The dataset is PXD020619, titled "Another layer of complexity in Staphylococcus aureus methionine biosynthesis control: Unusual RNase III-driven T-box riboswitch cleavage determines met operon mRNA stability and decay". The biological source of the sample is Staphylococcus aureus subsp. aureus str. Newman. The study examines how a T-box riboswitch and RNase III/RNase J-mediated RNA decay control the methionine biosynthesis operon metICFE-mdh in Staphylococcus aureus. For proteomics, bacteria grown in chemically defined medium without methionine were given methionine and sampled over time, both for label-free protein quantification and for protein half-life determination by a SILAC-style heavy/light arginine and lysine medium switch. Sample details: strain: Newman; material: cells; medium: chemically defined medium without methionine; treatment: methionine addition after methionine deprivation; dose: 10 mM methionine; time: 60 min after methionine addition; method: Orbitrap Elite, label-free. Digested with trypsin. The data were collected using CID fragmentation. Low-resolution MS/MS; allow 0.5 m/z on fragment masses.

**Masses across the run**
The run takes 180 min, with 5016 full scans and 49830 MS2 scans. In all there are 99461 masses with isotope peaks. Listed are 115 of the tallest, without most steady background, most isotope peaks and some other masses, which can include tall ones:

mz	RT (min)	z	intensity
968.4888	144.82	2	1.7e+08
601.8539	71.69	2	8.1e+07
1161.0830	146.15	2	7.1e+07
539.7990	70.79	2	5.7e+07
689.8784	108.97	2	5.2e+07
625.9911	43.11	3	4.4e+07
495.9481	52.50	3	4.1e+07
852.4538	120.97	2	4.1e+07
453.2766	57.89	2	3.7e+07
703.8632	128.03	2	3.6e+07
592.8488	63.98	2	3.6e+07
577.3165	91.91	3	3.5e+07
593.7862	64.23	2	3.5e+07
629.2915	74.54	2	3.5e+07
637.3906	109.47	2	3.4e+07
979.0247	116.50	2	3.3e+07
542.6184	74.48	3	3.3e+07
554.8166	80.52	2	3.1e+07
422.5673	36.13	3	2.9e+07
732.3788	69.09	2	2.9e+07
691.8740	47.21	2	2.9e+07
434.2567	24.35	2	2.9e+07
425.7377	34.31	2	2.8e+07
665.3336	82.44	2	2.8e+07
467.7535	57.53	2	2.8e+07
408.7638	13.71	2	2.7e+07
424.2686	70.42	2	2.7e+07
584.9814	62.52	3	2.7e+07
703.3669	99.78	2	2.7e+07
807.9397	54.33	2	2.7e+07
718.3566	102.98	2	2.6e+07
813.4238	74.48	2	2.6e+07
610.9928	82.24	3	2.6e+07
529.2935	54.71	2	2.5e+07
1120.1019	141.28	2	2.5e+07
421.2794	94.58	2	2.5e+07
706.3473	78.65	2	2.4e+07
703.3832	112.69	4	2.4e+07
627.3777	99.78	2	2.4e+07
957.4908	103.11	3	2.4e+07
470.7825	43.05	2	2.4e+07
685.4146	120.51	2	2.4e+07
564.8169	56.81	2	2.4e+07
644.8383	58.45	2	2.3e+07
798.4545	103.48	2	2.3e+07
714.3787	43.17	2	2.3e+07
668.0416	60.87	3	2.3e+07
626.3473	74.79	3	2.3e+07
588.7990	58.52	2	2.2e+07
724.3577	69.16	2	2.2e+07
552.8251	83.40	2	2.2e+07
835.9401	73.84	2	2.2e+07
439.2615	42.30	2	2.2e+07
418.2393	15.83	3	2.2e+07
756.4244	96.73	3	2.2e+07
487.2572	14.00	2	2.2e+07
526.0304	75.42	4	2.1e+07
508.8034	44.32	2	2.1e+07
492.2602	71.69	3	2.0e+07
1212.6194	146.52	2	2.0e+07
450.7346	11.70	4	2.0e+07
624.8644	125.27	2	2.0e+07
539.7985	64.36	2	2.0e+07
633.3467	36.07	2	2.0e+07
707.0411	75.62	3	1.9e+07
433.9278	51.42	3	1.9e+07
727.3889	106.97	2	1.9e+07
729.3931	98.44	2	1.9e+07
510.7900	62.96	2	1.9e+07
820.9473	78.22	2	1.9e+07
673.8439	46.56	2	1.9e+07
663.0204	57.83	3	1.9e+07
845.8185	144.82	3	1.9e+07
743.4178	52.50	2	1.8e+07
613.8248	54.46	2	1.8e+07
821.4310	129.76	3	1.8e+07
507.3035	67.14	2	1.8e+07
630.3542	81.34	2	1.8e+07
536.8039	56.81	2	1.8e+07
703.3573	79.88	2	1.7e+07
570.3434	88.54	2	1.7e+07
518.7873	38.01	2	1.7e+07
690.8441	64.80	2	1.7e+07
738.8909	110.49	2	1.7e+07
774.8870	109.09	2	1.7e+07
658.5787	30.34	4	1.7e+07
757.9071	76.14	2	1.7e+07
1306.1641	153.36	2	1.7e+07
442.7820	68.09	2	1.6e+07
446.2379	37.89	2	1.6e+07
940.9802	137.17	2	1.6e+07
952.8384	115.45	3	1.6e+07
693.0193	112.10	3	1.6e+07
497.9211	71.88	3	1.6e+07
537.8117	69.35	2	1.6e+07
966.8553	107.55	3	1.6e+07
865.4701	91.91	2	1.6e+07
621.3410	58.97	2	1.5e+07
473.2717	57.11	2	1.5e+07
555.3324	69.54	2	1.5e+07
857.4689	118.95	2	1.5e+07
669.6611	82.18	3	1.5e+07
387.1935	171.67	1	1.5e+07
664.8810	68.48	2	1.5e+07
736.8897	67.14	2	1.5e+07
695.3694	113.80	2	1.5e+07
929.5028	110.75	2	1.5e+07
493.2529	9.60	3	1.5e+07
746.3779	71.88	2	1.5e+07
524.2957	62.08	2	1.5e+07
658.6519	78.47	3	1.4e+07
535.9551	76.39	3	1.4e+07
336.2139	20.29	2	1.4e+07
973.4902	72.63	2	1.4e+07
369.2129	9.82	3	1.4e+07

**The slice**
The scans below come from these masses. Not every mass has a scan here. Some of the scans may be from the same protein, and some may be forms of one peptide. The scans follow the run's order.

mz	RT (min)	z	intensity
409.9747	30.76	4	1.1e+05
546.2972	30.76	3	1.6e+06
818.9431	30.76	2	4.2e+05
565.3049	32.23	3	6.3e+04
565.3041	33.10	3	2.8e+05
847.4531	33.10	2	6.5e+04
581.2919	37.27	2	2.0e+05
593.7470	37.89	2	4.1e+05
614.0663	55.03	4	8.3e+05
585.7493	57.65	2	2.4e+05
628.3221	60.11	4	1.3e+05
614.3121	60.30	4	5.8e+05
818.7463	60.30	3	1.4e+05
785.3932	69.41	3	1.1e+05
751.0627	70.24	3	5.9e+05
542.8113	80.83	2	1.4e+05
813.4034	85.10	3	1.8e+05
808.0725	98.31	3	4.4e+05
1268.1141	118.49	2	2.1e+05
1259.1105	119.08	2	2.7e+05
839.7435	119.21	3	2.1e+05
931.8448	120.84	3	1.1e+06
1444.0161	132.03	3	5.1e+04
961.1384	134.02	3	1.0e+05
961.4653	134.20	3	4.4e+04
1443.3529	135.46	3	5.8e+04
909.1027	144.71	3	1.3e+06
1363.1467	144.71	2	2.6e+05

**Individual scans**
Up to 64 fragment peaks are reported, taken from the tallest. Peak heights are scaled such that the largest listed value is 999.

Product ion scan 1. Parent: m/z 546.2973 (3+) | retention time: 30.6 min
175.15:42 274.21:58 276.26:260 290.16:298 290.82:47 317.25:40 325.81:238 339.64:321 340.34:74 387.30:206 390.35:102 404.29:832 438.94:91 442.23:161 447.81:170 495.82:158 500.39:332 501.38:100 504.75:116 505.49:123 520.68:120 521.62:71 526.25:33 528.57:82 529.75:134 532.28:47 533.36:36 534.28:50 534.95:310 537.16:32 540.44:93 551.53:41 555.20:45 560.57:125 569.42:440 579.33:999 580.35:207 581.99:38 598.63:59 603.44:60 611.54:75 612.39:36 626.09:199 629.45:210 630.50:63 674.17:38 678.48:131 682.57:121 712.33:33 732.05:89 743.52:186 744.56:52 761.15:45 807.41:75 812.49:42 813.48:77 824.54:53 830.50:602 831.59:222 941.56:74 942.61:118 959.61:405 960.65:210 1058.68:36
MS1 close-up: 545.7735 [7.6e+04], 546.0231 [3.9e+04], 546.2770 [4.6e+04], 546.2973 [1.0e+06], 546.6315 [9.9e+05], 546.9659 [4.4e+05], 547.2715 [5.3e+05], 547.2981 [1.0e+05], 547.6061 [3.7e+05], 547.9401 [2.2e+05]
Proposed peptide: GRVEHVESNEILVR - 99%
Matched peaks:
y_1: 175.15
y_2: 274.21
b_5(2+): 290.16
b_6(2+): 339.64
y_3: 387.30
b_7(2+): 404.29
b_8-H2O(2+): 438.94
b_4: 442.23
b_8(2+): 447.81
b_9-H2O(2+): 495.82
y_4: 500.39
y_4 13C: 501.38
b_9(2+): 504.75
y_9(2+): 529.75
precursor-H2O(3+): 540.44
b_10(2+): 569.42
b_5: 579.33
b_5 13C: 580.35
y_10(2+): 598.63
b_11(2+): 626.09
y_5: 629.45
y_5 13C: 630.50
b_6: 678.48
b_12(2+): 682.57
y_12(2+): 712.33
b_13(2+): 732.05
y_6: 743.52
y_6 13C: 744.56
b_7: 807.41
y_7-H2O: 812.49
y_7-NH3: 813.48
y_7: 830.50
y_7 13C: 831.59
y_8-H2O: 941.56
y_8: 959.61
y_8 13C: 960.65
y_9: 1058.68

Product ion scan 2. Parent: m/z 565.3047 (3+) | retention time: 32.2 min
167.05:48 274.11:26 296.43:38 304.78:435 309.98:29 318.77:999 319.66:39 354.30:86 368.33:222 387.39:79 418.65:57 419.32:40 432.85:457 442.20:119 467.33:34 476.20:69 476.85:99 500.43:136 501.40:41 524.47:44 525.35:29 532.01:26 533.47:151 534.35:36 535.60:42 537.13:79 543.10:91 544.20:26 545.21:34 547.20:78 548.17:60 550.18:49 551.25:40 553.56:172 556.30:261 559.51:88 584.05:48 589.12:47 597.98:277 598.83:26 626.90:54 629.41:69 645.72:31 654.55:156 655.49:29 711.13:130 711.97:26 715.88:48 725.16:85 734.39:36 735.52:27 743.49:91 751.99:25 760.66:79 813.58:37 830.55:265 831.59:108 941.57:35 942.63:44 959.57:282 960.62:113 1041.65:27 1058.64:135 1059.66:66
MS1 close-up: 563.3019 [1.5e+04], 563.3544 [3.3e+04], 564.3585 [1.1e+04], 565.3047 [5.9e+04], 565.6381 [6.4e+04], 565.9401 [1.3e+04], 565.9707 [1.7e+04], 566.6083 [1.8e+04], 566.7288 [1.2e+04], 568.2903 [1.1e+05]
Against scan 1, the neutral mass is about 57.02 Da heavier. Shared peaks include that scan's b_4, y_3, y_4, y_5, y_6, y_7, y_8 and y_9. Shifted by that mass, divided by the ion's charge: that scan's b_5(2+) to 318.77, b_6(2+) to 368.33, b_7(2+) to 432.85, b_8(2+) to 476.20, b_9(2+) to 533.47.
Proposed peptide: GRVEH[Carbamidomethyl]VESNEILVR - 90%
Matched peaks:
b_5(2+): 318.77
b_6(2+): 368.33
y_3: 387.39
b_7(2+): 432.85
b_4: 442.20
b_8(2+): 476.20
y_4: 500.43
y_4 13C: 501.40
b_9(2+): 533.47
precursor-H2O(3+): 559.51
b_10(2+): 597.98
y_10(2+): 626.90
y_5: 629.41
b_11(2+): 654.55
b_12(2+): 711.13
y_6: 743.49
b_13(2+): 760.66
y_7: 830.55
y_7 13C: 831.59
y_8-H2O: 941.57
y_8: 959.57
y_8 13C: 960.62
y_9-NH3: 1041.65
y_9: 1058.64
y_9 13C: 1059.66

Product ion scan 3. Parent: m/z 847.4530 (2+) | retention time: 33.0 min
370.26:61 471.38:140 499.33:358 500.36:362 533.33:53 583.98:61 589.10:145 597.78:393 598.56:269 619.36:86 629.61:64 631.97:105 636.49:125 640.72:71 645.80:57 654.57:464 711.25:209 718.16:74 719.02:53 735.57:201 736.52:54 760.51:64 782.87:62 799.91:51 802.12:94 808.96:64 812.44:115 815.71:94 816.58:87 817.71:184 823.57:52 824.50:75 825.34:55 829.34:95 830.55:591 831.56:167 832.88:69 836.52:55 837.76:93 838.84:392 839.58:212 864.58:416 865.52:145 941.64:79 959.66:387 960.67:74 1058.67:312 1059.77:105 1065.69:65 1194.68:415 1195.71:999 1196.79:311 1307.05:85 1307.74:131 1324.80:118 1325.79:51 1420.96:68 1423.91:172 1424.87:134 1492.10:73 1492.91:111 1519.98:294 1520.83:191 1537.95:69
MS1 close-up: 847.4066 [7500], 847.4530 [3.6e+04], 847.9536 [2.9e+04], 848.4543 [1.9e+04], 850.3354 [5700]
The same neutral mass as scan 2, at another charge. A modification may sit on another residue here, which would move the fragments between the two sites. Recurring here: that scan's b_11(2+), b_12(2+), b_13(2+), y_4, y_5, y_7, y_8 and y_9.
Proposed peptide: [Carbamidomethyl]-GRVEHVESNEILVR - 60%
Matched peaks:
b_3: 370.26
a_4: 471.38
b_4: 499.33
y_4: 500.36
b_9(2+): 533.33
b_5-NH3: 619.36
y_5: 629.61
b_5: 636.49
b_11(2+): 654.57
b_12(2+): 711.25
b_6: 735.57
b_6 13C: 736.52
b_13(2+): 760.51
y_7: 830.55
y_7 13C: 831.56
a_7: 836.52
precursor-H2O(2+): 838.84
b_7: 864.58
b_7 13C: 865.52
y_8-H2O: 941.64
y_8: 959.66
y_8 13C: 960.67
y_9: 1058.67
y_9 13C: 1059.77
b_9: 1065.69
b_10: 1194.68
y_10: 1195.71
y_10 13C: 1196.79
b_11: 1307.74
y_11: 1324.80
y_11 13C: 1325.79
b_12: 1420.96
y_12: 1423.91
y_12 13C: 1424.87
b_13: 1519.98
b_13 13C: 1520.83

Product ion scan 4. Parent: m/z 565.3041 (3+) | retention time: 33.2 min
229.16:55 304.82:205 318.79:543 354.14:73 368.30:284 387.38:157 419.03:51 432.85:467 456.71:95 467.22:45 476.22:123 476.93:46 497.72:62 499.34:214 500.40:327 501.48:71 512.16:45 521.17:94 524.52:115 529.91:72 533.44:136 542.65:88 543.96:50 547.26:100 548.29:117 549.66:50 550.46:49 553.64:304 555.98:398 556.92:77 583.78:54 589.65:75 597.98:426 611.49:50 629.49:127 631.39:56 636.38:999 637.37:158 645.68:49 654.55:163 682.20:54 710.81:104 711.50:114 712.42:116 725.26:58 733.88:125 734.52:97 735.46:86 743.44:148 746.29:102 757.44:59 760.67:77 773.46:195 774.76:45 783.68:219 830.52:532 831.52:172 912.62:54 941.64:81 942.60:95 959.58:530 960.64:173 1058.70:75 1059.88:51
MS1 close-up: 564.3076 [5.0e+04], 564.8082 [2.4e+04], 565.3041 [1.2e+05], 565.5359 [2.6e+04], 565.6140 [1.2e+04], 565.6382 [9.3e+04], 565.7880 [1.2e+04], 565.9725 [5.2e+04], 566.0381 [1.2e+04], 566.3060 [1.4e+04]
Same precursor as scan 2. A modification may sit on another residue here, which would move the fragments between the two sites. Recurring here: scan 2's b_13(2+), y_3, y_4, y_5, y_6, y_7, y_8 and y_9.
Proposed peptide: [Carbamidomethyl]-GRVEHVESNEILVR - 50%; else GRVEH[Carbamidomethyl]VESNEILVR - 10%
The peaks do not settle the modification site.
Matched peaks, taking the likeliest candidate:
b_5(2+): 318.79
b_6(2+): 368.30
y_3: 387.38
b_7(2+): 432.85
b_8(2+): 476.22
b_4: 499.34
y_4: 500.40
y_4 13C: 501.48
b_9-H2O(2+): 524.52
y_9(2+): 529.91
b_9(2+): 533.44
b_10(2+): 597.98
y_5-H2O: 611.49
y_5: 629.49
b_5: 636.38
b_5 13C: 637.37
b_11(2+): 654.55
b_12(2+): 710.81
y_12(2+): 712.42
y_6: 743.44
b_13(2+): 760.67
y_7: 830.52
y_7 13C: 831.52
y_8: 959.58
y_8 13C: 960.64
y_9: 1058.70
y_9 13C: 1059.88

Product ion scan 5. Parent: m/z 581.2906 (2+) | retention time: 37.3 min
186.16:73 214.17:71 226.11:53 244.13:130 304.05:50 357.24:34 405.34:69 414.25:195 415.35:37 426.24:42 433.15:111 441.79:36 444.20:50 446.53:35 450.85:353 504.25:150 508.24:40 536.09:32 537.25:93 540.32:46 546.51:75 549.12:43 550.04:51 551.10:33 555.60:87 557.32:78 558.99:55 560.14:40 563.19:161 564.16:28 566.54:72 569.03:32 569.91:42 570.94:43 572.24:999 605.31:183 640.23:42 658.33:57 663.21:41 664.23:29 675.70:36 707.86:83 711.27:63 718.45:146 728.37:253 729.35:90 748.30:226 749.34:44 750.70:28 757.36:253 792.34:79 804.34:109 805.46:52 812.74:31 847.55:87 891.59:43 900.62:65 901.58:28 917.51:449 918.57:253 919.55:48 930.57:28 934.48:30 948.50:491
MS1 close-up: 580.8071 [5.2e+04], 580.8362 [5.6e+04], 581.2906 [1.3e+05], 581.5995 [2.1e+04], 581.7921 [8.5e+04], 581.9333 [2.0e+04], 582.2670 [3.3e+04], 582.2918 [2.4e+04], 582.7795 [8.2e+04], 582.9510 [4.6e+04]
Proposed peptide: [Carbamidomethyl]-GVTELTAEER - 60%
Matched peaks:
a_2: 186.16
b_2: 214.17
b_4-H2O: 426.24
y_3: 433.15
b_4: 444.20
y_4: 504.25
b_5: 557.32
precursor-H2O(2+): 572.24
y_5: 605.31
b_6: 658.33
y_6: 718.45
y_7: 847.55
y_8: 948.50

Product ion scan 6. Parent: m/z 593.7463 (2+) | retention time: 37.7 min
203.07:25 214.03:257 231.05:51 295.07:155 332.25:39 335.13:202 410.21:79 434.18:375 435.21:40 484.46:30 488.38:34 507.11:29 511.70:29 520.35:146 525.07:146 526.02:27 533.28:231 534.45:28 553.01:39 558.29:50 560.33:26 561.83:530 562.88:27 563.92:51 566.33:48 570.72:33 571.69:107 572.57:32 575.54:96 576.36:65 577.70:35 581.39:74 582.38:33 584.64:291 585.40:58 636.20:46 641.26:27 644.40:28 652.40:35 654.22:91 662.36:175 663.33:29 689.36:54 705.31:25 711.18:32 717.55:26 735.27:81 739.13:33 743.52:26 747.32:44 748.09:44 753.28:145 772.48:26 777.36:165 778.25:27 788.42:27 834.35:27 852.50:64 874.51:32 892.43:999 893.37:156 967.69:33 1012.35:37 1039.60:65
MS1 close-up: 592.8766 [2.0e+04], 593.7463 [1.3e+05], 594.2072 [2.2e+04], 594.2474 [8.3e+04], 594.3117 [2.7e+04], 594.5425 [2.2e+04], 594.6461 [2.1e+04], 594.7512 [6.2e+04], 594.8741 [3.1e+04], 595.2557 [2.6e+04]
Proposed peptide: FM[Oxidation]DDEVVC[Carbamidomethyl]R - 99%
Matched peaks:
b_2: 295.07
y_2: 335.13
b_3: 410.21
y_3: 434.18
y_3 13C: 435.21
b_4-H2O: 507.11
y_8(2+): 520.35
b_4: 525.07
b_4 13C: 526.02
y_4: 533.28
y_4 13C: 534.45
precursor-H2O(2+): 584.64
b_5-H2O: 636.20
y_5-H2O: 644.40
b_5: 654.22
y_5: 662.36
y_5 13C: 663.33
b_6-H2O: 735.27
b_6: 753.28
y_6: 777.36
y_6 13C: 778.25
b_7-H2O: 834.35
b_7: 852.50
y_7: 892.43
y_7 13C: 893.37
b_8: 1012.35

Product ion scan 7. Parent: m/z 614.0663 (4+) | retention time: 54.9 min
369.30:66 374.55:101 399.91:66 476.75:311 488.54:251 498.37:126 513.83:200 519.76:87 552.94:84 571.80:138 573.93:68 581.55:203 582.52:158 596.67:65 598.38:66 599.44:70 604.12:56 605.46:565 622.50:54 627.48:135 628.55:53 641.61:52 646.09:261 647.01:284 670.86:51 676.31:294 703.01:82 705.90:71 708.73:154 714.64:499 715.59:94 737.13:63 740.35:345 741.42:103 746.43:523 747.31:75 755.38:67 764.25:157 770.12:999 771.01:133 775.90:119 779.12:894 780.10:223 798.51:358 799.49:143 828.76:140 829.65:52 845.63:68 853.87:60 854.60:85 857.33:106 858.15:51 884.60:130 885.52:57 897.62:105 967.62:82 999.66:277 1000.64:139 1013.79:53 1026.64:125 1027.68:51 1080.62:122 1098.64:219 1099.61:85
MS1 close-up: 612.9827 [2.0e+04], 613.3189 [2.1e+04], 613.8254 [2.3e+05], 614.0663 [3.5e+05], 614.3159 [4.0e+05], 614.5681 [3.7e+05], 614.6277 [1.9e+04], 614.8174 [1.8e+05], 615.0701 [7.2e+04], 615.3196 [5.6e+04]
Proposed peptide: RLVEENGVEHEGELDRYPLAK - 99%
Matched peaks:
b_3: 369.30
b_7(2+): 399.91
y_12(3+): 476.75
y_8(2+): 488.54
b_4: 498.37
b_9(2+) or y_13-H2O(3+): 513.83
y_13(3+): 519.76
y_9(2+) or y_14(3+): 552.94
y_15(3+): 571.80
y_10(2+): 581.55
b_5: 627.48
b_5 13C: 628.55
y_11(2+): 646.09
b_11(2+): 647.01
b_17(3+): 676.31
y_12(2+): 714.64
b_19(3+): 746.43
b_20(3+) or y_13-H2O(2+): 770.12
y_13(2+): 779.12
b_7: 798.51
b_7 13C: 799.49
y_14(2+): 828.76
b_15(2+): 853.87
y_15(2+): 857.33
b_8: 897.62
b_17(2+): 1013.79
b_9: 1026.64
b_9 13C: 1027.68

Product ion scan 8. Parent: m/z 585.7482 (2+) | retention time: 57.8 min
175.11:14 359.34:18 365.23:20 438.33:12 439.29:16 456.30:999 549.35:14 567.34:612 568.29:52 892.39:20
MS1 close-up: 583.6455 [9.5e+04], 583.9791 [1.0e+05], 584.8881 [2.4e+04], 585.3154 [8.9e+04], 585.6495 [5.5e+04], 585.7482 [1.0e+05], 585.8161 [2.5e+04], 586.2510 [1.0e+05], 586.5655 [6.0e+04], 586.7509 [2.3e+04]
Proposed peptide: FMDDEVVC[Carbamidomethyl]R - 90%
Matched peaks:
y_1: 175.11
y_7: 892.39

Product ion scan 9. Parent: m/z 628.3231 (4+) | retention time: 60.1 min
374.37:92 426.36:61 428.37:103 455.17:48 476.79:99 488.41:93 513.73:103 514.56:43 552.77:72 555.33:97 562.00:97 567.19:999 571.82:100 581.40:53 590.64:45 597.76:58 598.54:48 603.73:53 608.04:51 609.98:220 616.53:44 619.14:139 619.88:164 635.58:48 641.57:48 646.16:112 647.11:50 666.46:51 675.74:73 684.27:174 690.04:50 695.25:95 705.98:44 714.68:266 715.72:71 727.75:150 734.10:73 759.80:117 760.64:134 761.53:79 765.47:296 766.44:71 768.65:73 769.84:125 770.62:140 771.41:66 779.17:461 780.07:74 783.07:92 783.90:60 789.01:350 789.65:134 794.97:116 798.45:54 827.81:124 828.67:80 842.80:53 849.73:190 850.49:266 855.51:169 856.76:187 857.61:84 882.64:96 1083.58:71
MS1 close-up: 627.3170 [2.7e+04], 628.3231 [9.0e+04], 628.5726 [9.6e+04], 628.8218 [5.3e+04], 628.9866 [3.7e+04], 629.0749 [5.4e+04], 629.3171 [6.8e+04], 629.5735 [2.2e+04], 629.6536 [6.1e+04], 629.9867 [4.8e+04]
Against scan 7, the neutral mass is about 57.03 Da heavier. The peaks in common include scan 7's y_8(2+), y_10(2+), y_11(2+), y_12(2+), y_12(3+), y_13(2+) and y_15(3+). Moved by the same mass: scan 7's b_3 to 426.36, b_4 to 555.33, b_5 to 684.27, b_7 to 855.51, b_9 to 1083.58.
Proposed peptide: [Carbamidomethyl]-RLVEENGVEHEGELDRYPLAK - 70%
Matched peaks:
y_6(2+): 374.37
b_3: 426.36
y_4: 428.37
y_12(3+): 476.79
y_8(2+): 488.41
b_4: 555.33
y_15(3+): 571.82
y_10(2+): 581.40
y_16(3+): 609.98
y_11(2+): 646.16
b_5: 684.27
y_12(2+): 714.68
b_18(3+): 727.75
b_13(2+): 768.65
y_13(2+): 779.17
b_20(3+): 789.01
b_6: 798.45
b_7: 855.51
b_15(2+): 882.64
b_9: 1083.58

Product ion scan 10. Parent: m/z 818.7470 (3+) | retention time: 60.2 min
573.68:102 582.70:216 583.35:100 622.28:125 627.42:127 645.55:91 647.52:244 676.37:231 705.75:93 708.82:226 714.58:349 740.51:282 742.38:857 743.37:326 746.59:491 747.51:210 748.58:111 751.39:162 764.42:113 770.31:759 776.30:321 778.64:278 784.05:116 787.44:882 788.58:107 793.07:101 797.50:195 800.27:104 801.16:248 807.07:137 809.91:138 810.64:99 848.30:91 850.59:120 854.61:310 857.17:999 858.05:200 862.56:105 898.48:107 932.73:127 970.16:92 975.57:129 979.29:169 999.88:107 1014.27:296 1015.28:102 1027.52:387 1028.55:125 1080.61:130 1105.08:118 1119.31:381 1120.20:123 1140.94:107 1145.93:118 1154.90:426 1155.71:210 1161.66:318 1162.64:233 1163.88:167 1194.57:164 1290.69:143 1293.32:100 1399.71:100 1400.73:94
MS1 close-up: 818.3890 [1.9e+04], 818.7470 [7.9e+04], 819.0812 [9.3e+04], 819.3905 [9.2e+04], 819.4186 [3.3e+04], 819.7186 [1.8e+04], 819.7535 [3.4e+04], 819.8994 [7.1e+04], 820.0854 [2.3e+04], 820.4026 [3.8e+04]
Against scan 7, the neutral mass is about 0.98 Da heavier. Recurring here: that scan's b_5, b_17(2+), b_19(3+), y_12(2+) and y_15(2+).
Proposed peptide: RLVEEN[Deamidated]GVEHEGELDRYPLAK - 98%
Matched peaks:
b_10(2+): 582.70
b_5: 627.42
b_11(2+): 647.52
y_12(2+): 714.58
b_13(2+): 740.51
b_6: 742.38
b_6 13C: 743.37
b_19(3+): 746.59
b_20(3+): 770.31
b_15(2+): 854.61
y_15(2+): 857.17
y_7: 862.56
b_8: 898.48
b_16(2+): 932.73
y_8: 975.57
y_17(2+): 979.29
b_17(2+): 1014.27
b_9: 1027.52
b_9 13C: 1028.55
b_19(2+): 1119.31
b_20(2+): 1154.90
y_10: 1161.66
y_10 13C: 1162.64
y_11: 1290.69

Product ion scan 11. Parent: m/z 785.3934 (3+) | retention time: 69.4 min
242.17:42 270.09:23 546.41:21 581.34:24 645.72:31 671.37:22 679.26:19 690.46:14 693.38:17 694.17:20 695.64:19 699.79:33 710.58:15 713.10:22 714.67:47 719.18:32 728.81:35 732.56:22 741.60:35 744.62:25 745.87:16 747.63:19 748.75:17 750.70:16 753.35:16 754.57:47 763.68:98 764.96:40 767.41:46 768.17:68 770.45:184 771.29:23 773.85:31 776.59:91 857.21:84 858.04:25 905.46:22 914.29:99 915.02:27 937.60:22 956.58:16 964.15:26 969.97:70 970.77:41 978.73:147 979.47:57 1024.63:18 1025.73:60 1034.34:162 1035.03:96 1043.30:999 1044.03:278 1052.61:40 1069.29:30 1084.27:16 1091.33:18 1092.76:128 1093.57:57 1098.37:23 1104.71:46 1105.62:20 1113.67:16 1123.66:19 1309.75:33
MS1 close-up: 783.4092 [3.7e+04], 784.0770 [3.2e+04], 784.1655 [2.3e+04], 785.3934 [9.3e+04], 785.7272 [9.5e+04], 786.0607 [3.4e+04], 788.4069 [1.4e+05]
Compared with scan 7, the neutral mass is about 99.08 Da lighter. Shared peaks include scan 7's y_10(2+), y_12(2+) and y_15(2+). Shifted by that mass, divided by the ion's charge: scan 7's b_3 to 270.09 (b_2 here), b_17(2+) to 964.15 (b_16(2+) here).
Proposed peptide: [Carbamidomethyl]-LVEENGVEHEGELDRYPLAK - 80%
Matched peaks:
a_2: 242.17
b_2: 270.09
y_10(2+): 581.34
a_6: 671.37
y_12(2+): 714.67
y_15(2+): 857.21
y_16(2+): 914.29
b_16(2+): 964.15
y_17(2+): 978.73
y_18-H2O(2+) or y_18-NH3(2+): 1034.34
y_18(2+): 1043.30
b_18(2+): 1069.29
y_19(2+): 1092.76

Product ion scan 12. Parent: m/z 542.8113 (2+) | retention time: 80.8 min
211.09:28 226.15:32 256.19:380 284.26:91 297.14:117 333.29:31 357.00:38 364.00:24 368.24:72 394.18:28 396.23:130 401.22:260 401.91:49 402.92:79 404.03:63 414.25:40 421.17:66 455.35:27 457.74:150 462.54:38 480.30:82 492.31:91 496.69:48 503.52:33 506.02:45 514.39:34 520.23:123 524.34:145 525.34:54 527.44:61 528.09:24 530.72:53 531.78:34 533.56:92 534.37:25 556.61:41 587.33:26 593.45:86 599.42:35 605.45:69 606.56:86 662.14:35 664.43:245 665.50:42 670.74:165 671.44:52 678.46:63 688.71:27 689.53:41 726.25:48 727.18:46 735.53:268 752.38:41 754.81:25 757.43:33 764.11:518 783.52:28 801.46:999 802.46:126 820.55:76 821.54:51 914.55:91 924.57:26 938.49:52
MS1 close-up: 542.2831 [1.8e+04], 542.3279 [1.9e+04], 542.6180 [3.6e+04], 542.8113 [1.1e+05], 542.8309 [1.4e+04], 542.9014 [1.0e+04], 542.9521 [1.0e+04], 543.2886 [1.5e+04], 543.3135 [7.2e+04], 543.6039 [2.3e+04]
Proposed peptide: [Carbamidomethyl]-LLHAIFGEK - 75%
Matched peaks:
a_2: 256.19
b_2: 284.26
y_5(2+): 297.14
y_3: 333.29
y_7(2+): 401.22
y_8(2+): 457.74
y_4: 480.30
b_4: 492.31
b_5-H2O: 587.33
y_5: 593.45
b_5: 605.45
y_6: 664.43
y_6 13C: 665.50
y_7-H2O: 783.52
y_7: 801.46
y_7 13C: 802.46
y_8: 914.55
b_8: 938.49

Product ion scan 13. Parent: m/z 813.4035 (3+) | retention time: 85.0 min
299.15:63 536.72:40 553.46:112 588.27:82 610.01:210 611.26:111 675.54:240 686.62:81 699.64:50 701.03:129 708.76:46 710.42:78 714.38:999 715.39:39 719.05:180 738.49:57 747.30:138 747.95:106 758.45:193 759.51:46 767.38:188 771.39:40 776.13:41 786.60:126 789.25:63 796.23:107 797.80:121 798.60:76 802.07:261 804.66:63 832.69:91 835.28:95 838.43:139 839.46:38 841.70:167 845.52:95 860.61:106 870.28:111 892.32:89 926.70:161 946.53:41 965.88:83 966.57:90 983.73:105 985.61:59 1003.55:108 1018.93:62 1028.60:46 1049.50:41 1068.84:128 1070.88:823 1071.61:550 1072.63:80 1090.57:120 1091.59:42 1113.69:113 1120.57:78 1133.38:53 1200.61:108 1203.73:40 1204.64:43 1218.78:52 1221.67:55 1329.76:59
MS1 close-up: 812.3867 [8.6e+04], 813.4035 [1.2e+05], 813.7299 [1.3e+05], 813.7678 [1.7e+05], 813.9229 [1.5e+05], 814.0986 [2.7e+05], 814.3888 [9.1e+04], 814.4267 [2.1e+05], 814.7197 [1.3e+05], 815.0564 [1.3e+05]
Proposed peptide: QAVPLM[Oxidation]NPEAPFVGTGMEHVAAR - 90%
Matched peaks:
y_5: 553.46
y_13(2+): 686.62
y_20(3+): 714.38
y_21(3+): 747.30
b_15-H2O(2+): 776.13
y_15(2+): 786.60
y_16(2+): 835.28
y_8: 870.28
y_17(2+): 892.32
y_18(2+): 965.88
y_10: 1028.60
b_10-H2O: 1049.50
y_20(2+): 1070.88

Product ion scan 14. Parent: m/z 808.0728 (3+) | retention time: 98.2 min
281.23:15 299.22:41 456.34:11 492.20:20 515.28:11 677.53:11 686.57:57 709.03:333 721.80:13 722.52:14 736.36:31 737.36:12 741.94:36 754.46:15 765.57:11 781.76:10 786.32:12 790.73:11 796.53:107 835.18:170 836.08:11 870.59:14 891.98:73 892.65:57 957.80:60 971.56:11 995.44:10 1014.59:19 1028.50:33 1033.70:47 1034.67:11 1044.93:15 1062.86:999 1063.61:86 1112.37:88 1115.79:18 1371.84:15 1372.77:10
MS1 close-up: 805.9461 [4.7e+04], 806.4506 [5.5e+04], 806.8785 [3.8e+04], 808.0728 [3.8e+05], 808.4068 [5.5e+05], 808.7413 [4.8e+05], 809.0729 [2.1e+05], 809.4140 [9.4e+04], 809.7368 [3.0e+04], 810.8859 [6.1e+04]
Relative to scan 13, this peptide measures about 15.99 Da lighter. Recurring here: scan 13's y_10, y_13(2+), y_16(2+) and y_17(2+). Shifted by that mass, divided by the ion's charge: that scan's y_18(2+) to 957.80, y_20(2+) to 1062.86, y_20(3+) to 709.03, y_21(3+) to 741.94.
Proposed peptide: QAVPLMNPEAPFVGTGMEHVAAR - 99%
Matched peaks:
y_13(2+): 686.57
y_20(3+): 709.03
b_7-H2O: 736.36
b_7-H2O 13C: 737.36
y_21(3+): 741.94
b_16-H2O(2+) or y_7-NH3: 796.53
y_16(2+): 835.18
y_17(2+): 891.98
y_18(2+): 957.80
y_10: 1028.50
b_10-H2O: 1033.70
b_10-H2O 13C: 1034.67
y_20(2+): 1062.86
y_21(2+): 1112.37

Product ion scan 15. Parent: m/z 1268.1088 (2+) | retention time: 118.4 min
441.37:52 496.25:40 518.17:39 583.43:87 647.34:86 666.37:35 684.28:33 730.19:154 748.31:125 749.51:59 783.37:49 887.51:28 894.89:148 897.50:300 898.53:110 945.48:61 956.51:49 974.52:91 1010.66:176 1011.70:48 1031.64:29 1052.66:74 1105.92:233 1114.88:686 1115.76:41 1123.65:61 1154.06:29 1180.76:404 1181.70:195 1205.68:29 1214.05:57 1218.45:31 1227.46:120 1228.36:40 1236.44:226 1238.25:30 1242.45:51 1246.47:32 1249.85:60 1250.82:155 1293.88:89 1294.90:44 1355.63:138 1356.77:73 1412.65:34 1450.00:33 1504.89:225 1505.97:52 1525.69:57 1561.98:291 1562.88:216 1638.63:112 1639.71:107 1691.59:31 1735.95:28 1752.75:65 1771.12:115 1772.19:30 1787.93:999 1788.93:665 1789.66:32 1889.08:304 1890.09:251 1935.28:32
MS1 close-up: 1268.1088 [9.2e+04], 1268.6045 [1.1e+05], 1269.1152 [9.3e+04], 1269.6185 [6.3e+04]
Proposed peptide: M[Oxidation]C[Carbamidomethyl]PIETPEGPNIGLINSLSSYAR - 70%; else M[Oxidation]C[Carbamidomethyl]PLETPEGPNIGLINSLSSYAR - 30%
The sequence fits with Ile and with Leu.
Matched peaks, taking the likeliest candidate:
y_4: 496.25
b_4: 518.17
y_5: 583.43
b_5: 647.34
b_6-H2O: 730.19
b_6: 748.31
b_6 13C: 749.51
y_7: 783.37
y_17(2+): 894.89
y_8: 897.50
y_8 13C: 898.53
b_8-H2O: 956.51
b_8: 974.52
y_9: 1010.66
y_9 13C: 1011.70
b_9: 1031.64
y_21(2+): 1114.88
y_10: 1123.65
y_11: 1180.76
y_11 13C: 1181.70
b_11: 1242.45
y_12: 1293.88
y_12 13C: 1294.90
b_12: 1355.63
b_12 13C: 1356.77
b_13: 1412.65
y_14: 1504.89
y_14 13C: 1505.97
b_14: 1525.69
y_15: 1561.98
y_15 13C: 1562.88
b_15: 1638.63
b_15 13C: 1639.71
b_16-NH3: 1735.95
b_16: 1752.75
y_17: 1787.93
y_17 13C: 1788.93
y_18: 1889.08
y_18 13C: 1890.09

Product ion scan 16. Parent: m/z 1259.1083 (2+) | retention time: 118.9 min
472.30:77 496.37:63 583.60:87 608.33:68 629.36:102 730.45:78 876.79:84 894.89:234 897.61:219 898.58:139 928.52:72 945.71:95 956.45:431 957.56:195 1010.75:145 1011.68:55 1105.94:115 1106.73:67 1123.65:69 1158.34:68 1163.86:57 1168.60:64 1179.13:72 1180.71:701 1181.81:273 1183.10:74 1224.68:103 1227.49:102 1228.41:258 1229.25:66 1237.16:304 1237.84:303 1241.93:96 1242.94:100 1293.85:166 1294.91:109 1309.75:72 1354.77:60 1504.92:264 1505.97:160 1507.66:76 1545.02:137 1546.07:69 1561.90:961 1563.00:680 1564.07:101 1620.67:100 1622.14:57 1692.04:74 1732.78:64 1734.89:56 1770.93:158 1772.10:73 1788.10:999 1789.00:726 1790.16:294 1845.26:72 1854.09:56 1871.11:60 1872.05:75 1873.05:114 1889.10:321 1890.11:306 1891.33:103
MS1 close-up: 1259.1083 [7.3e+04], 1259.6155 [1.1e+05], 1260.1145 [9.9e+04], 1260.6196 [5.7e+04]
Proposed peptide: M[Oxidation]C[Carbamidomethyl]PIE[Dehydrated]TPEGPNIGLINSLSSYAR - 65%; else M[Oxidation]C[Carbamidomethyl]PIET[Dehydrated]PEGPNIGLINSLSSYAR - 15%; else M[Oxidation]C[Carbamidomethyl]PLE[Dehydrated]TPEGPNIGLINSLSSYAR - 5%
Matched peaks, taking the likeliest candidate:
y_4: 496.37
b_5: 629.36
b_6: 730.45
y_17(2+): 894.89
y_8: 897.61
y_8 13C: 898.58
a_8: 928.52
b_8: 956.45
b_8 13C: 957.56
y_9: 1010.75
y_9 13C: 1011.68
y_21(2+): 1105.94
y_10: 1123.65
y_11-NH3: 1163.86
y_11: 1180.71
y_11 13C: 1181.81
b_11: 1224.68
y_12: 1293.85
y_12 13C: 1294.91
a_12: 1309.75
y_14: 1504.92
y_14 13C: 1505.97
b_14: 1507.66
y_15: 1561.90
y_15 13C: 1563.00
b_16: 1734.89
y_17-NH3: 1770.93
y_17-NH3 13C: 1772.10
y_17: 1788.10
y_17 13C: 1789.00
y_18-H2O: 1871.11
y_18: 1889.10
y_18 13C: 1890.11

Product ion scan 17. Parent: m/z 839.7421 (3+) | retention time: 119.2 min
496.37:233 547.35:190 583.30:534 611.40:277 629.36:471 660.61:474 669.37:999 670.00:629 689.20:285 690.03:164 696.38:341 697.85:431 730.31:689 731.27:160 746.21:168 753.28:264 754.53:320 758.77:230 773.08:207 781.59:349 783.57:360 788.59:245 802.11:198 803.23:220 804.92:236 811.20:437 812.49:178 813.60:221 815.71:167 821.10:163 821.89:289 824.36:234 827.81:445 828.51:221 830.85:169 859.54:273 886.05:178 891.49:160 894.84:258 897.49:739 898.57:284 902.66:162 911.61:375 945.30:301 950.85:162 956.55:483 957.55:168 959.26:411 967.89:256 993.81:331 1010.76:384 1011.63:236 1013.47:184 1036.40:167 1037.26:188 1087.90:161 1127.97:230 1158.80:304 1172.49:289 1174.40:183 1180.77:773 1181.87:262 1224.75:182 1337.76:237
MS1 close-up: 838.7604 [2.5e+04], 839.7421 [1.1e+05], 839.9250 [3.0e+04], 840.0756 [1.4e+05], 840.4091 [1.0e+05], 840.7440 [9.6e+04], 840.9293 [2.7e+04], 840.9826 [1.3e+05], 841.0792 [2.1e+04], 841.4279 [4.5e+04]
Proposed peptide: M[Oxidation]C[Carbamidomethyl]PIE[Dehydrated]TPEGPNIGLINSLSSYAR - 55%; else M[Oxidation]C[Carbamidomethyl]PIET[Dehydrated]PEGPNIGLINSLSSYAR - 15%; else M[Oxidation]C[Carbamidomethyl]PIETPE[Dehydrated]GPNIGLINSLSSYAR - 5%
The peaks do not settle the modification site.
Matched peaks, taking the likeliest candidate:
y_4: 496.37
y_5: 583.30
b_5-H2O: 611.40
b_5: 629.36
b_12-H2O(2+): 660.61
b_12(2+): 669.37
y_6: 696.38
b_13(2+): 697.85
b_6: 730.31
b_6 13C: 731.27
y_14(2+): 753.28
b_14(2+): 754.53
y_15(2+): 781.59
y_7: 783.57
b_15-H2O(2+): 802.11
b_15(2+): 811.20
y_17(2+): 894.84
y_8: 897.49
y_8 13C: 898.57
b_17-H2O(2+): 902.66
b_17(2+): 911.61
y_18(2+): 945.30
b_8: 956.55
b_8 13C: 957.55
b_18-H2O(2+): 959.26
y_9: 1010.76
b_9: 1013.47
b_22(2+): 1172.49
y_11: 1180.77
y_11 13C: 1181.87
b_11: 1224.75
b_12: 1337.76

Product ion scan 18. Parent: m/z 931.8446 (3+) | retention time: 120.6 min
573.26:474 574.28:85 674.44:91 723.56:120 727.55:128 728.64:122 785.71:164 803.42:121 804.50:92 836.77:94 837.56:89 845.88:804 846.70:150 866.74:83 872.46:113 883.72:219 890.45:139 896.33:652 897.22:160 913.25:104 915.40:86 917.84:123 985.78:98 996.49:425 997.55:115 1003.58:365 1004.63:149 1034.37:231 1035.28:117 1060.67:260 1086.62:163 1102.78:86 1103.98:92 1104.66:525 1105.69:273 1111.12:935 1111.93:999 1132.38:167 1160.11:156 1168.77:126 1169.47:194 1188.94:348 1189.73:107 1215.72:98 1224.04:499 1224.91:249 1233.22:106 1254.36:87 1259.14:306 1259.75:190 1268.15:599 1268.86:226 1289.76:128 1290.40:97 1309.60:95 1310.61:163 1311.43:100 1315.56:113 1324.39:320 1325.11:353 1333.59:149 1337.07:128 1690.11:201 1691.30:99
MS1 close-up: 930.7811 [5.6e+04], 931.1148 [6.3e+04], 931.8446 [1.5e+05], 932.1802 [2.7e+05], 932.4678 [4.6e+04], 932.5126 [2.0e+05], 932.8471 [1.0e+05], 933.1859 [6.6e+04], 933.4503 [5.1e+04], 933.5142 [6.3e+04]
Proposed peptide: M[Oxidation]S[Dehydrated]IQDTESITPQQLINIRPVIASIK - 45%; else M[Oxidation]SIQD[Dehydrated]TESITPQQLINIRPVIASIK - 25%; else M[Oxidation]SIQDT[Dehydrated]ESITPQQLINIRPVIASIK - 15%
The peaks do not settle the modification site.
Matched peaks, taking the likeliest candidate:
b_5: 573.26
b_5 13C: 574.28
b_6: 674.44
y_7: 727.55
b_7: 803.42
y_15(2+): 845.88
y_8-NH3: 866.74
b_8-H2O: 872.46
y_8: 883.72
b_8: 890.45
y_16(2+): 896.33
y_18(2+): 996.49
b_9: 1003.58
b_9 13C: 1004.63
b_18(2+): 1034.37
y_19(2+): 1060.67
b_10-H2O: 1086.62
b_10: 1104.66
b_10 13C: 1105.69
y_20(2+) or y_10: 1111.12
b_20(2+): 1132.38
y_21(2+): 1168.77
b_21(2+): 1188.94
y_11: 1224.04
y_11 13C: 1224.91
b_23(2+): 1268.15
y_12: 1337.07
y_15: 1690.11
y_15 13C: 1691.30

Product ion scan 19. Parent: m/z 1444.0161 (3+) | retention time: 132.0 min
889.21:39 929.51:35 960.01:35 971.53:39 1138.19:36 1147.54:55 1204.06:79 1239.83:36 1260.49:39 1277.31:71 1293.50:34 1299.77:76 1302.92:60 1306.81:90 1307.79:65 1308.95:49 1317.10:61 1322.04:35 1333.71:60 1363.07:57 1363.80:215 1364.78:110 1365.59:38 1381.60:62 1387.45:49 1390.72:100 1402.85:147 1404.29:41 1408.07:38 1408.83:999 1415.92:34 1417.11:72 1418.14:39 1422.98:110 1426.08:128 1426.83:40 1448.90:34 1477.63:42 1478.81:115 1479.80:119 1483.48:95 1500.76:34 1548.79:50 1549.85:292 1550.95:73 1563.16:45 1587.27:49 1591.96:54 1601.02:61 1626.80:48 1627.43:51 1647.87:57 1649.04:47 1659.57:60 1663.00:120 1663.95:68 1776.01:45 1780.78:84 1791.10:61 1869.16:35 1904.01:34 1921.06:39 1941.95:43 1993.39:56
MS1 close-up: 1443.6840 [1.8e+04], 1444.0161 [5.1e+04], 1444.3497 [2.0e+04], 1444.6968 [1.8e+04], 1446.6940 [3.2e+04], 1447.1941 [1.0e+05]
Proposed peptide: SNSGTC[Carbamidomethyl]YNQRPIVAVGDVVEYNEILADGPSM[Oxidation]ELGEMALGR via the M+2 peak - 35%; else SNSGTC[Carbamidomethyl]YNQRPIVAVGDVVEYNEILADGPSMELGEM[Oxidation]ALGR via the M+2 peak - 30%; else SNSGTC[Carbamidomethyl]YNQRPIVAVGDVVEYN[Deamidated]EILADGPSMELGEM[Oxidation]ALGR via the M+1 peak - 20%
Matched peaks, taking the likeliest candidate:
b_23(2+): 1277.31
y_12: 1306.81
y_12 13C: 1307.79
b_24(2+): 1333.71
y_13: 1363.80
y_13 13C: 1364.78
b_26(2+): 1426.08
y_14: 1478.81
y_14 13C: 1479.80
b_27(2+): 1483.48
b_14: 1548.79
y_15: 1549.85
y_15 13C: 1550.95
b_15: 1647.87
b_15 13C: 1649.04
y_16: 1663.00
y_16 13C: 1663.95
y_17: 1776.01

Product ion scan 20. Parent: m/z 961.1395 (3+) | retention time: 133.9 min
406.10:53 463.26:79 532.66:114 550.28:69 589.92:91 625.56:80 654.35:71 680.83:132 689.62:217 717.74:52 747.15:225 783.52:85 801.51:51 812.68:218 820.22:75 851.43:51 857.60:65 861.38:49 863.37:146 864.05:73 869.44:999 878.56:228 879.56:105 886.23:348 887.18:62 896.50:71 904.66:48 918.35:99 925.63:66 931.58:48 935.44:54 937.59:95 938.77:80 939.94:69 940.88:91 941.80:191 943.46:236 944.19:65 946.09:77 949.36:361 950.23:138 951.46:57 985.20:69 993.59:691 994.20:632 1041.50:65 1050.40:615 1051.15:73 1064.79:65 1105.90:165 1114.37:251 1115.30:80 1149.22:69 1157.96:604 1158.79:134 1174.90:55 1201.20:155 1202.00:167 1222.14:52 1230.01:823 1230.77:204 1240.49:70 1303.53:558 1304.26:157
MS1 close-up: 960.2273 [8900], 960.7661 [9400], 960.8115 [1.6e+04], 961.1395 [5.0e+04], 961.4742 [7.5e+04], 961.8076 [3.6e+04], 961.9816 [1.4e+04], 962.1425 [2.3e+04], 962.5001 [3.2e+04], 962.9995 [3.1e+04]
Proposed peptide: EFFGSSQLSQFMDQANPLAELTHKR - 99%
Matched peaks:
b_3-H2O: 406.10
b_4-H2O: 463.26
b_5-H2O: 550.28
y_10(2+): 589.92
y_11(2+): 625.56
y_5: 654.35
y_12(2+): 689.62
y_13(2+): 747.15
y_6: 783.52
y_14(2+): 812.68
y_23(3+): 869.44
y_15(2+): 886.23
b_8: 896.50
y_24(3+): 918.35
y_17(2+): 993.59
y_18(2+) or b_19(2+): 1050.40
y_9: 1064.79
y_19(2+) or b_20(2+): 1114.37
y_20(2+): 1157.96
y_21(2+): 1201.20
y_22(2+): 1230.01
b_11-H2O: 1240.49
y_23(2+): 1303.53

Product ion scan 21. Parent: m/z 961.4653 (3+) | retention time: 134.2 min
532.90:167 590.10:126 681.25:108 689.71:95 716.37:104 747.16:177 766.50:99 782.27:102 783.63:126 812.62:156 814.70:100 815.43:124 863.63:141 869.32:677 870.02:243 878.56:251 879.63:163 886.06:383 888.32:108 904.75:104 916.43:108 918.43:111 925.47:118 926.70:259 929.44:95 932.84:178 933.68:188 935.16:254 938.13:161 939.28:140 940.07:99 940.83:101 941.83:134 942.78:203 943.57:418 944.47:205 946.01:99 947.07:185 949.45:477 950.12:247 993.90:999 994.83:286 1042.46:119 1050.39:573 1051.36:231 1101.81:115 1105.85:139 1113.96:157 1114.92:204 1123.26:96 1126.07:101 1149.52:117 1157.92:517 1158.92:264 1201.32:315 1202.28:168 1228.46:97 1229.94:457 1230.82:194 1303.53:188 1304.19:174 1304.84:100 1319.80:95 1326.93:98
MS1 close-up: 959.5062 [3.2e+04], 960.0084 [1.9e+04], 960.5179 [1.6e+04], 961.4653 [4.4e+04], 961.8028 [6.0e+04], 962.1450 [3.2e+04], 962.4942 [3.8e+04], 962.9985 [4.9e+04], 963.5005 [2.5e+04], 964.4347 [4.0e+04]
Proposed peptide: EFFGSSQLSQ[Deamidated]FMDQANPLAELTHKR - 40%; else EFFGSSQLSQFMDQAN[Deamidated]PLAELTHKR - 30%; else EFFGSSQLSQFMDQ[Deamidated]ANPLAELTHKR - 15%; else EFFGSSQ[Deamidated]LSQFMDQANPLAELTHKR - 5%
The peaks do not settle the modification site.
Matched peaks, taking the likeliest candidate:
y_12(2+): 689.71
y_13(2+): 747.16
y_14(2+): 812.62
y_15(2+): 886.06
b_17-H2O(2+): 949.45
y_17(2+): 993.90
b_19(2+) or y_18(2+): 1050.39
b_20(2+) or y_19(2+): 1114.92
y_20(2+): 1157.92
y_21(2+): 1201.32
y_22(2+): 1229.94

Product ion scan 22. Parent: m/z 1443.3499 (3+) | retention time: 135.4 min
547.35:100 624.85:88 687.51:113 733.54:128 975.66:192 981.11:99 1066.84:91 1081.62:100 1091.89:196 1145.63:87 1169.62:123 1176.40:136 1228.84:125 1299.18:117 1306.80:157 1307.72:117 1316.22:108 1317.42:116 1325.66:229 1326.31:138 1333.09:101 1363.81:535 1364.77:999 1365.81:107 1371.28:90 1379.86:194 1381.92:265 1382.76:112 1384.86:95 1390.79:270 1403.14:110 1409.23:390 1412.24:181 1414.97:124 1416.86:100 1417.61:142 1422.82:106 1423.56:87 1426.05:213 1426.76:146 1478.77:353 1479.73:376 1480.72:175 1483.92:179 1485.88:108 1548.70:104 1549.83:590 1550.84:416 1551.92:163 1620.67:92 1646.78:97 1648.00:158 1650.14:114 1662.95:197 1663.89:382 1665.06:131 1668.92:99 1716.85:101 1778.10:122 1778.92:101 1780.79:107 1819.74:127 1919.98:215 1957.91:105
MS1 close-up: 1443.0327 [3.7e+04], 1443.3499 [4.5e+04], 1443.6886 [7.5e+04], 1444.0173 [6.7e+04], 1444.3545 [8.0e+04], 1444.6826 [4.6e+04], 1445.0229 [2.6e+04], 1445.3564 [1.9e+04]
Proposed peptide: SNSGTC[Carbamidomethyl]YNQRPIVAVGDVVEYNEILADGPSM[Oxidation]ELGEMALGR - 90%
Matched peaks:
y_5: 547.35
y_7: 733.54
y_9: 975.66
y_20(2+): 1091.89
y_12: 1306.80
y_12 13C: 1307.72
y_13: 1363.81
b_26-H2O(2+): 1416.86
b_26(2+): 1426.05
y_14: 1478.77
y_14 13C: 1479.73
y_15: 1549.83
y_15 13C: 1550.84
b_15: 1648.00
y_31-H2O(2+): 1650.14
y_16: 1662.95

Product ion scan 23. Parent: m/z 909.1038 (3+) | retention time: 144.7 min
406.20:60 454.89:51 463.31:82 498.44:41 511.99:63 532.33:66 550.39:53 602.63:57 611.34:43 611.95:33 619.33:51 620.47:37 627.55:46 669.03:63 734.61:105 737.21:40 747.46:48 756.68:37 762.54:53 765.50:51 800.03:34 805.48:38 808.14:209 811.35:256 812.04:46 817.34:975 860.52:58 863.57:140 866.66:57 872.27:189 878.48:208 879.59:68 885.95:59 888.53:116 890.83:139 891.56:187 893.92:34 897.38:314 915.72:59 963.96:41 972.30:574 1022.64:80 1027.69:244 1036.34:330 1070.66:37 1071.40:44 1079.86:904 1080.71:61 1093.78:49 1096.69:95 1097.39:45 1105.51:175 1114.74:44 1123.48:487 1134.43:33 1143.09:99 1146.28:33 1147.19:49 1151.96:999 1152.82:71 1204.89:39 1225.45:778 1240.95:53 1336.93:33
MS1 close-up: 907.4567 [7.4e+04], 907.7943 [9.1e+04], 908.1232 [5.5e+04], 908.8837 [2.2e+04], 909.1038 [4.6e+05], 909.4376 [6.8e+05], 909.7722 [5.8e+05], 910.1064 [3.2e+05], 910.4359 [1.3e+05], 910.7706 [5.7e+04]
Relative to scan 20, the neutral mass is about 156.11 Da lighter. Shifted by that mass, divided by the ion's charge: scan 20's y_5 to 498.44 (y_4 here), y_13(2+) to 669.03 (y_12(2+) here), y_14(2+) to 734.61 (y_13(2+) here), y_17(2+) to 915.72 (y_16(2+) here), y_20(2+) to 1079.86 (y_19(2+) here).
Proposed peptide: EFFGSSQLSQFMDQANPLAELTHK - 99%
Matched peaks:
b_4-H2O: 463.31
y_4: 498.44
y_12(2+): 669.03
y_13(2+): 734.61
y_14(2+) or b_14-H2O(2+): 808.14
y_7: 811.35
b_14(2+) or y_22(3+): 817.34
y_15(2+): 872.27
b_8-H2O: 878.48
b_8-H2O 13C: 879.59
y_8-NH3: 891.56
y_16(2+): 915.72
y_17(2+): 972.30
y_9: 1022.64
y_18(2+): 1036.34
y_19(2+): 1079.86
b_20-H2O(2+): 1105.51
y_20(2+): 1123.48
y_21(2+): 1151.96
y_22(2+): 1225.45

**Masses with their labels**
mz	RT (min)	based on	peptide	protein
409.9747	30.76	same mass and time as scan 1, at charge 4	GRVEHVESNEILVR	rpoB
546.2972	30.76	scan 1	GRVEHVESNEILVR	rpoB
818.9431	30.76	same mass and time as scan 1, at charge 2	GRVEHVESNEILVR	rpoB
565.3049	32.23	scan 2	GRVEH[Carbamidomethyl]VESNEILVR	rpoB
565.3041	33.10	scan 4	[Carbamidomethyl]-GRVEHVESNEILVR (uncertain)	rpoB, if the peptide is right
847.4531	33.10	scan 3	[Carbamidomethyl]-GRVEHVESNEILVR (uncertain)	rpoB, if the peptide is right
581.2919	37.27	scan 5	[Carbamidomethyl]-GVTELTAEER (uncertain)	rpoB, if the peptide is right
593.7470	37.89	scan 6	FM[Oxidation]DDEVVC[Carbamidomethyl]R	rpoB
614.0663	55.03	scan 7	RLVEENGVEHEGELDRYPLAK	rpoB
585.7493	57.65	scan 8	FMDDEVVC[Carbamidomethyl]R	rpoB
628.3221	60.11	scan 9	[Carbamidomethyl]-RLVEENGVEHEGELDRYPLAK (uncertain)	rpoB, if the peptide is right
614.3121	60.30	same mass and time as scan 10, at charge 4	RLVEEN[Deamidated]GVEHEGELDRYPLAK	rpoB
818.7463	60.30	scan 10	RLVEEN[Deamidated]GVEHEGELDRYPLAK	rpoB
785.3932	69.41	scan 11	[Carbamidomethyl]-LVEENGVEHEGELDRYPLAK (uncertain)	rpoB, if the peptide is right
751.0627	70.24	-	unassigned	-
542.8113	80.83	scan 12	[Carbamidomethyl]-LLHAIFGEK (uncertain)	rpoB, if the peptide is right
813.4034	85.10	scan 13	QAVPLM[Oxidation]NPEAPFVGTGMEHVAAR	rpoB
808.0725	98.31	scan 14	QAVPLMNPEAPFVGTGMEHVAAR	rpoB
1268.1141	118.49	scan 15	M[Oxidation]C[Carbamidomethyl]PIETPEGPNIGLINSLSSYAR (I or L uncertain)	rpoB
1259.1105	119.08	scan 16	M[Oxidation]C[Carbamidomethyl]PIE[Dehydrated]TPEGPNIGLINSLSSYAR (site uncertain)	rpoB
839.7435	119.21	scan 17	M[Oxidation]C[Carbamidomethyl]PIE[Dehydrated]TPEGPNIGLINSLSSYAR (uncertain)	rpoB, if the peptide is right
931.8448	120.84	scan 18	M[Oxidation]S[Dehydrated]IQDTESITPQQLINIRPVIASIK (site uncertain)	rpoB
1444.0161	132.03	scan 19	SNSGTC[Carbamidomethyl]YNQRPIVAVGDVVEYNEILADGPSM[Oxidation]ELGEMALGR via the M+2 peak (modification uncertain)	rpoB
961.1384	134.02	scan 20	EFFGSSQLSQFMDQANPLAELTHKR	rpoB
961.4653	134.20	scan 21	EFFGSSQLSQ[Deamidated]FMDQANPLAELTHKR (site uncertain)	rpoB
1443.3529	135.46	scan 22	SNSGTC[Carbamidomethyl]YNQRPIVAVGDVVEYNEILADGPSM[Oxidation]ELGEMALGR	rpoB
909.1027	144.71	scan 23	EFFGSSQLSQFMDQANPLAELTHK	rpoB
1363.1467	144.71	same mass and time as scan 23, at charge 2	EFFGSSQLSQFMDQANPLAELTHK	rpoB

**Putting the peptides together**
- Scans 1, 2, 6, 7, 8, 10, 13, 14, 15, 16, 18, 19, 20, 21, 22 and 23: 9 peptides of DNA-directed RNA polymerase subunit beta (rpoB, A6QEJ4). These scans cover residues 434-483, 513-535, 586-594, 645-667, 679-713 and 717-756 of its 1183 residues. Scans 3, 4, 5, 9, 11, 12 and 17 may belong here too.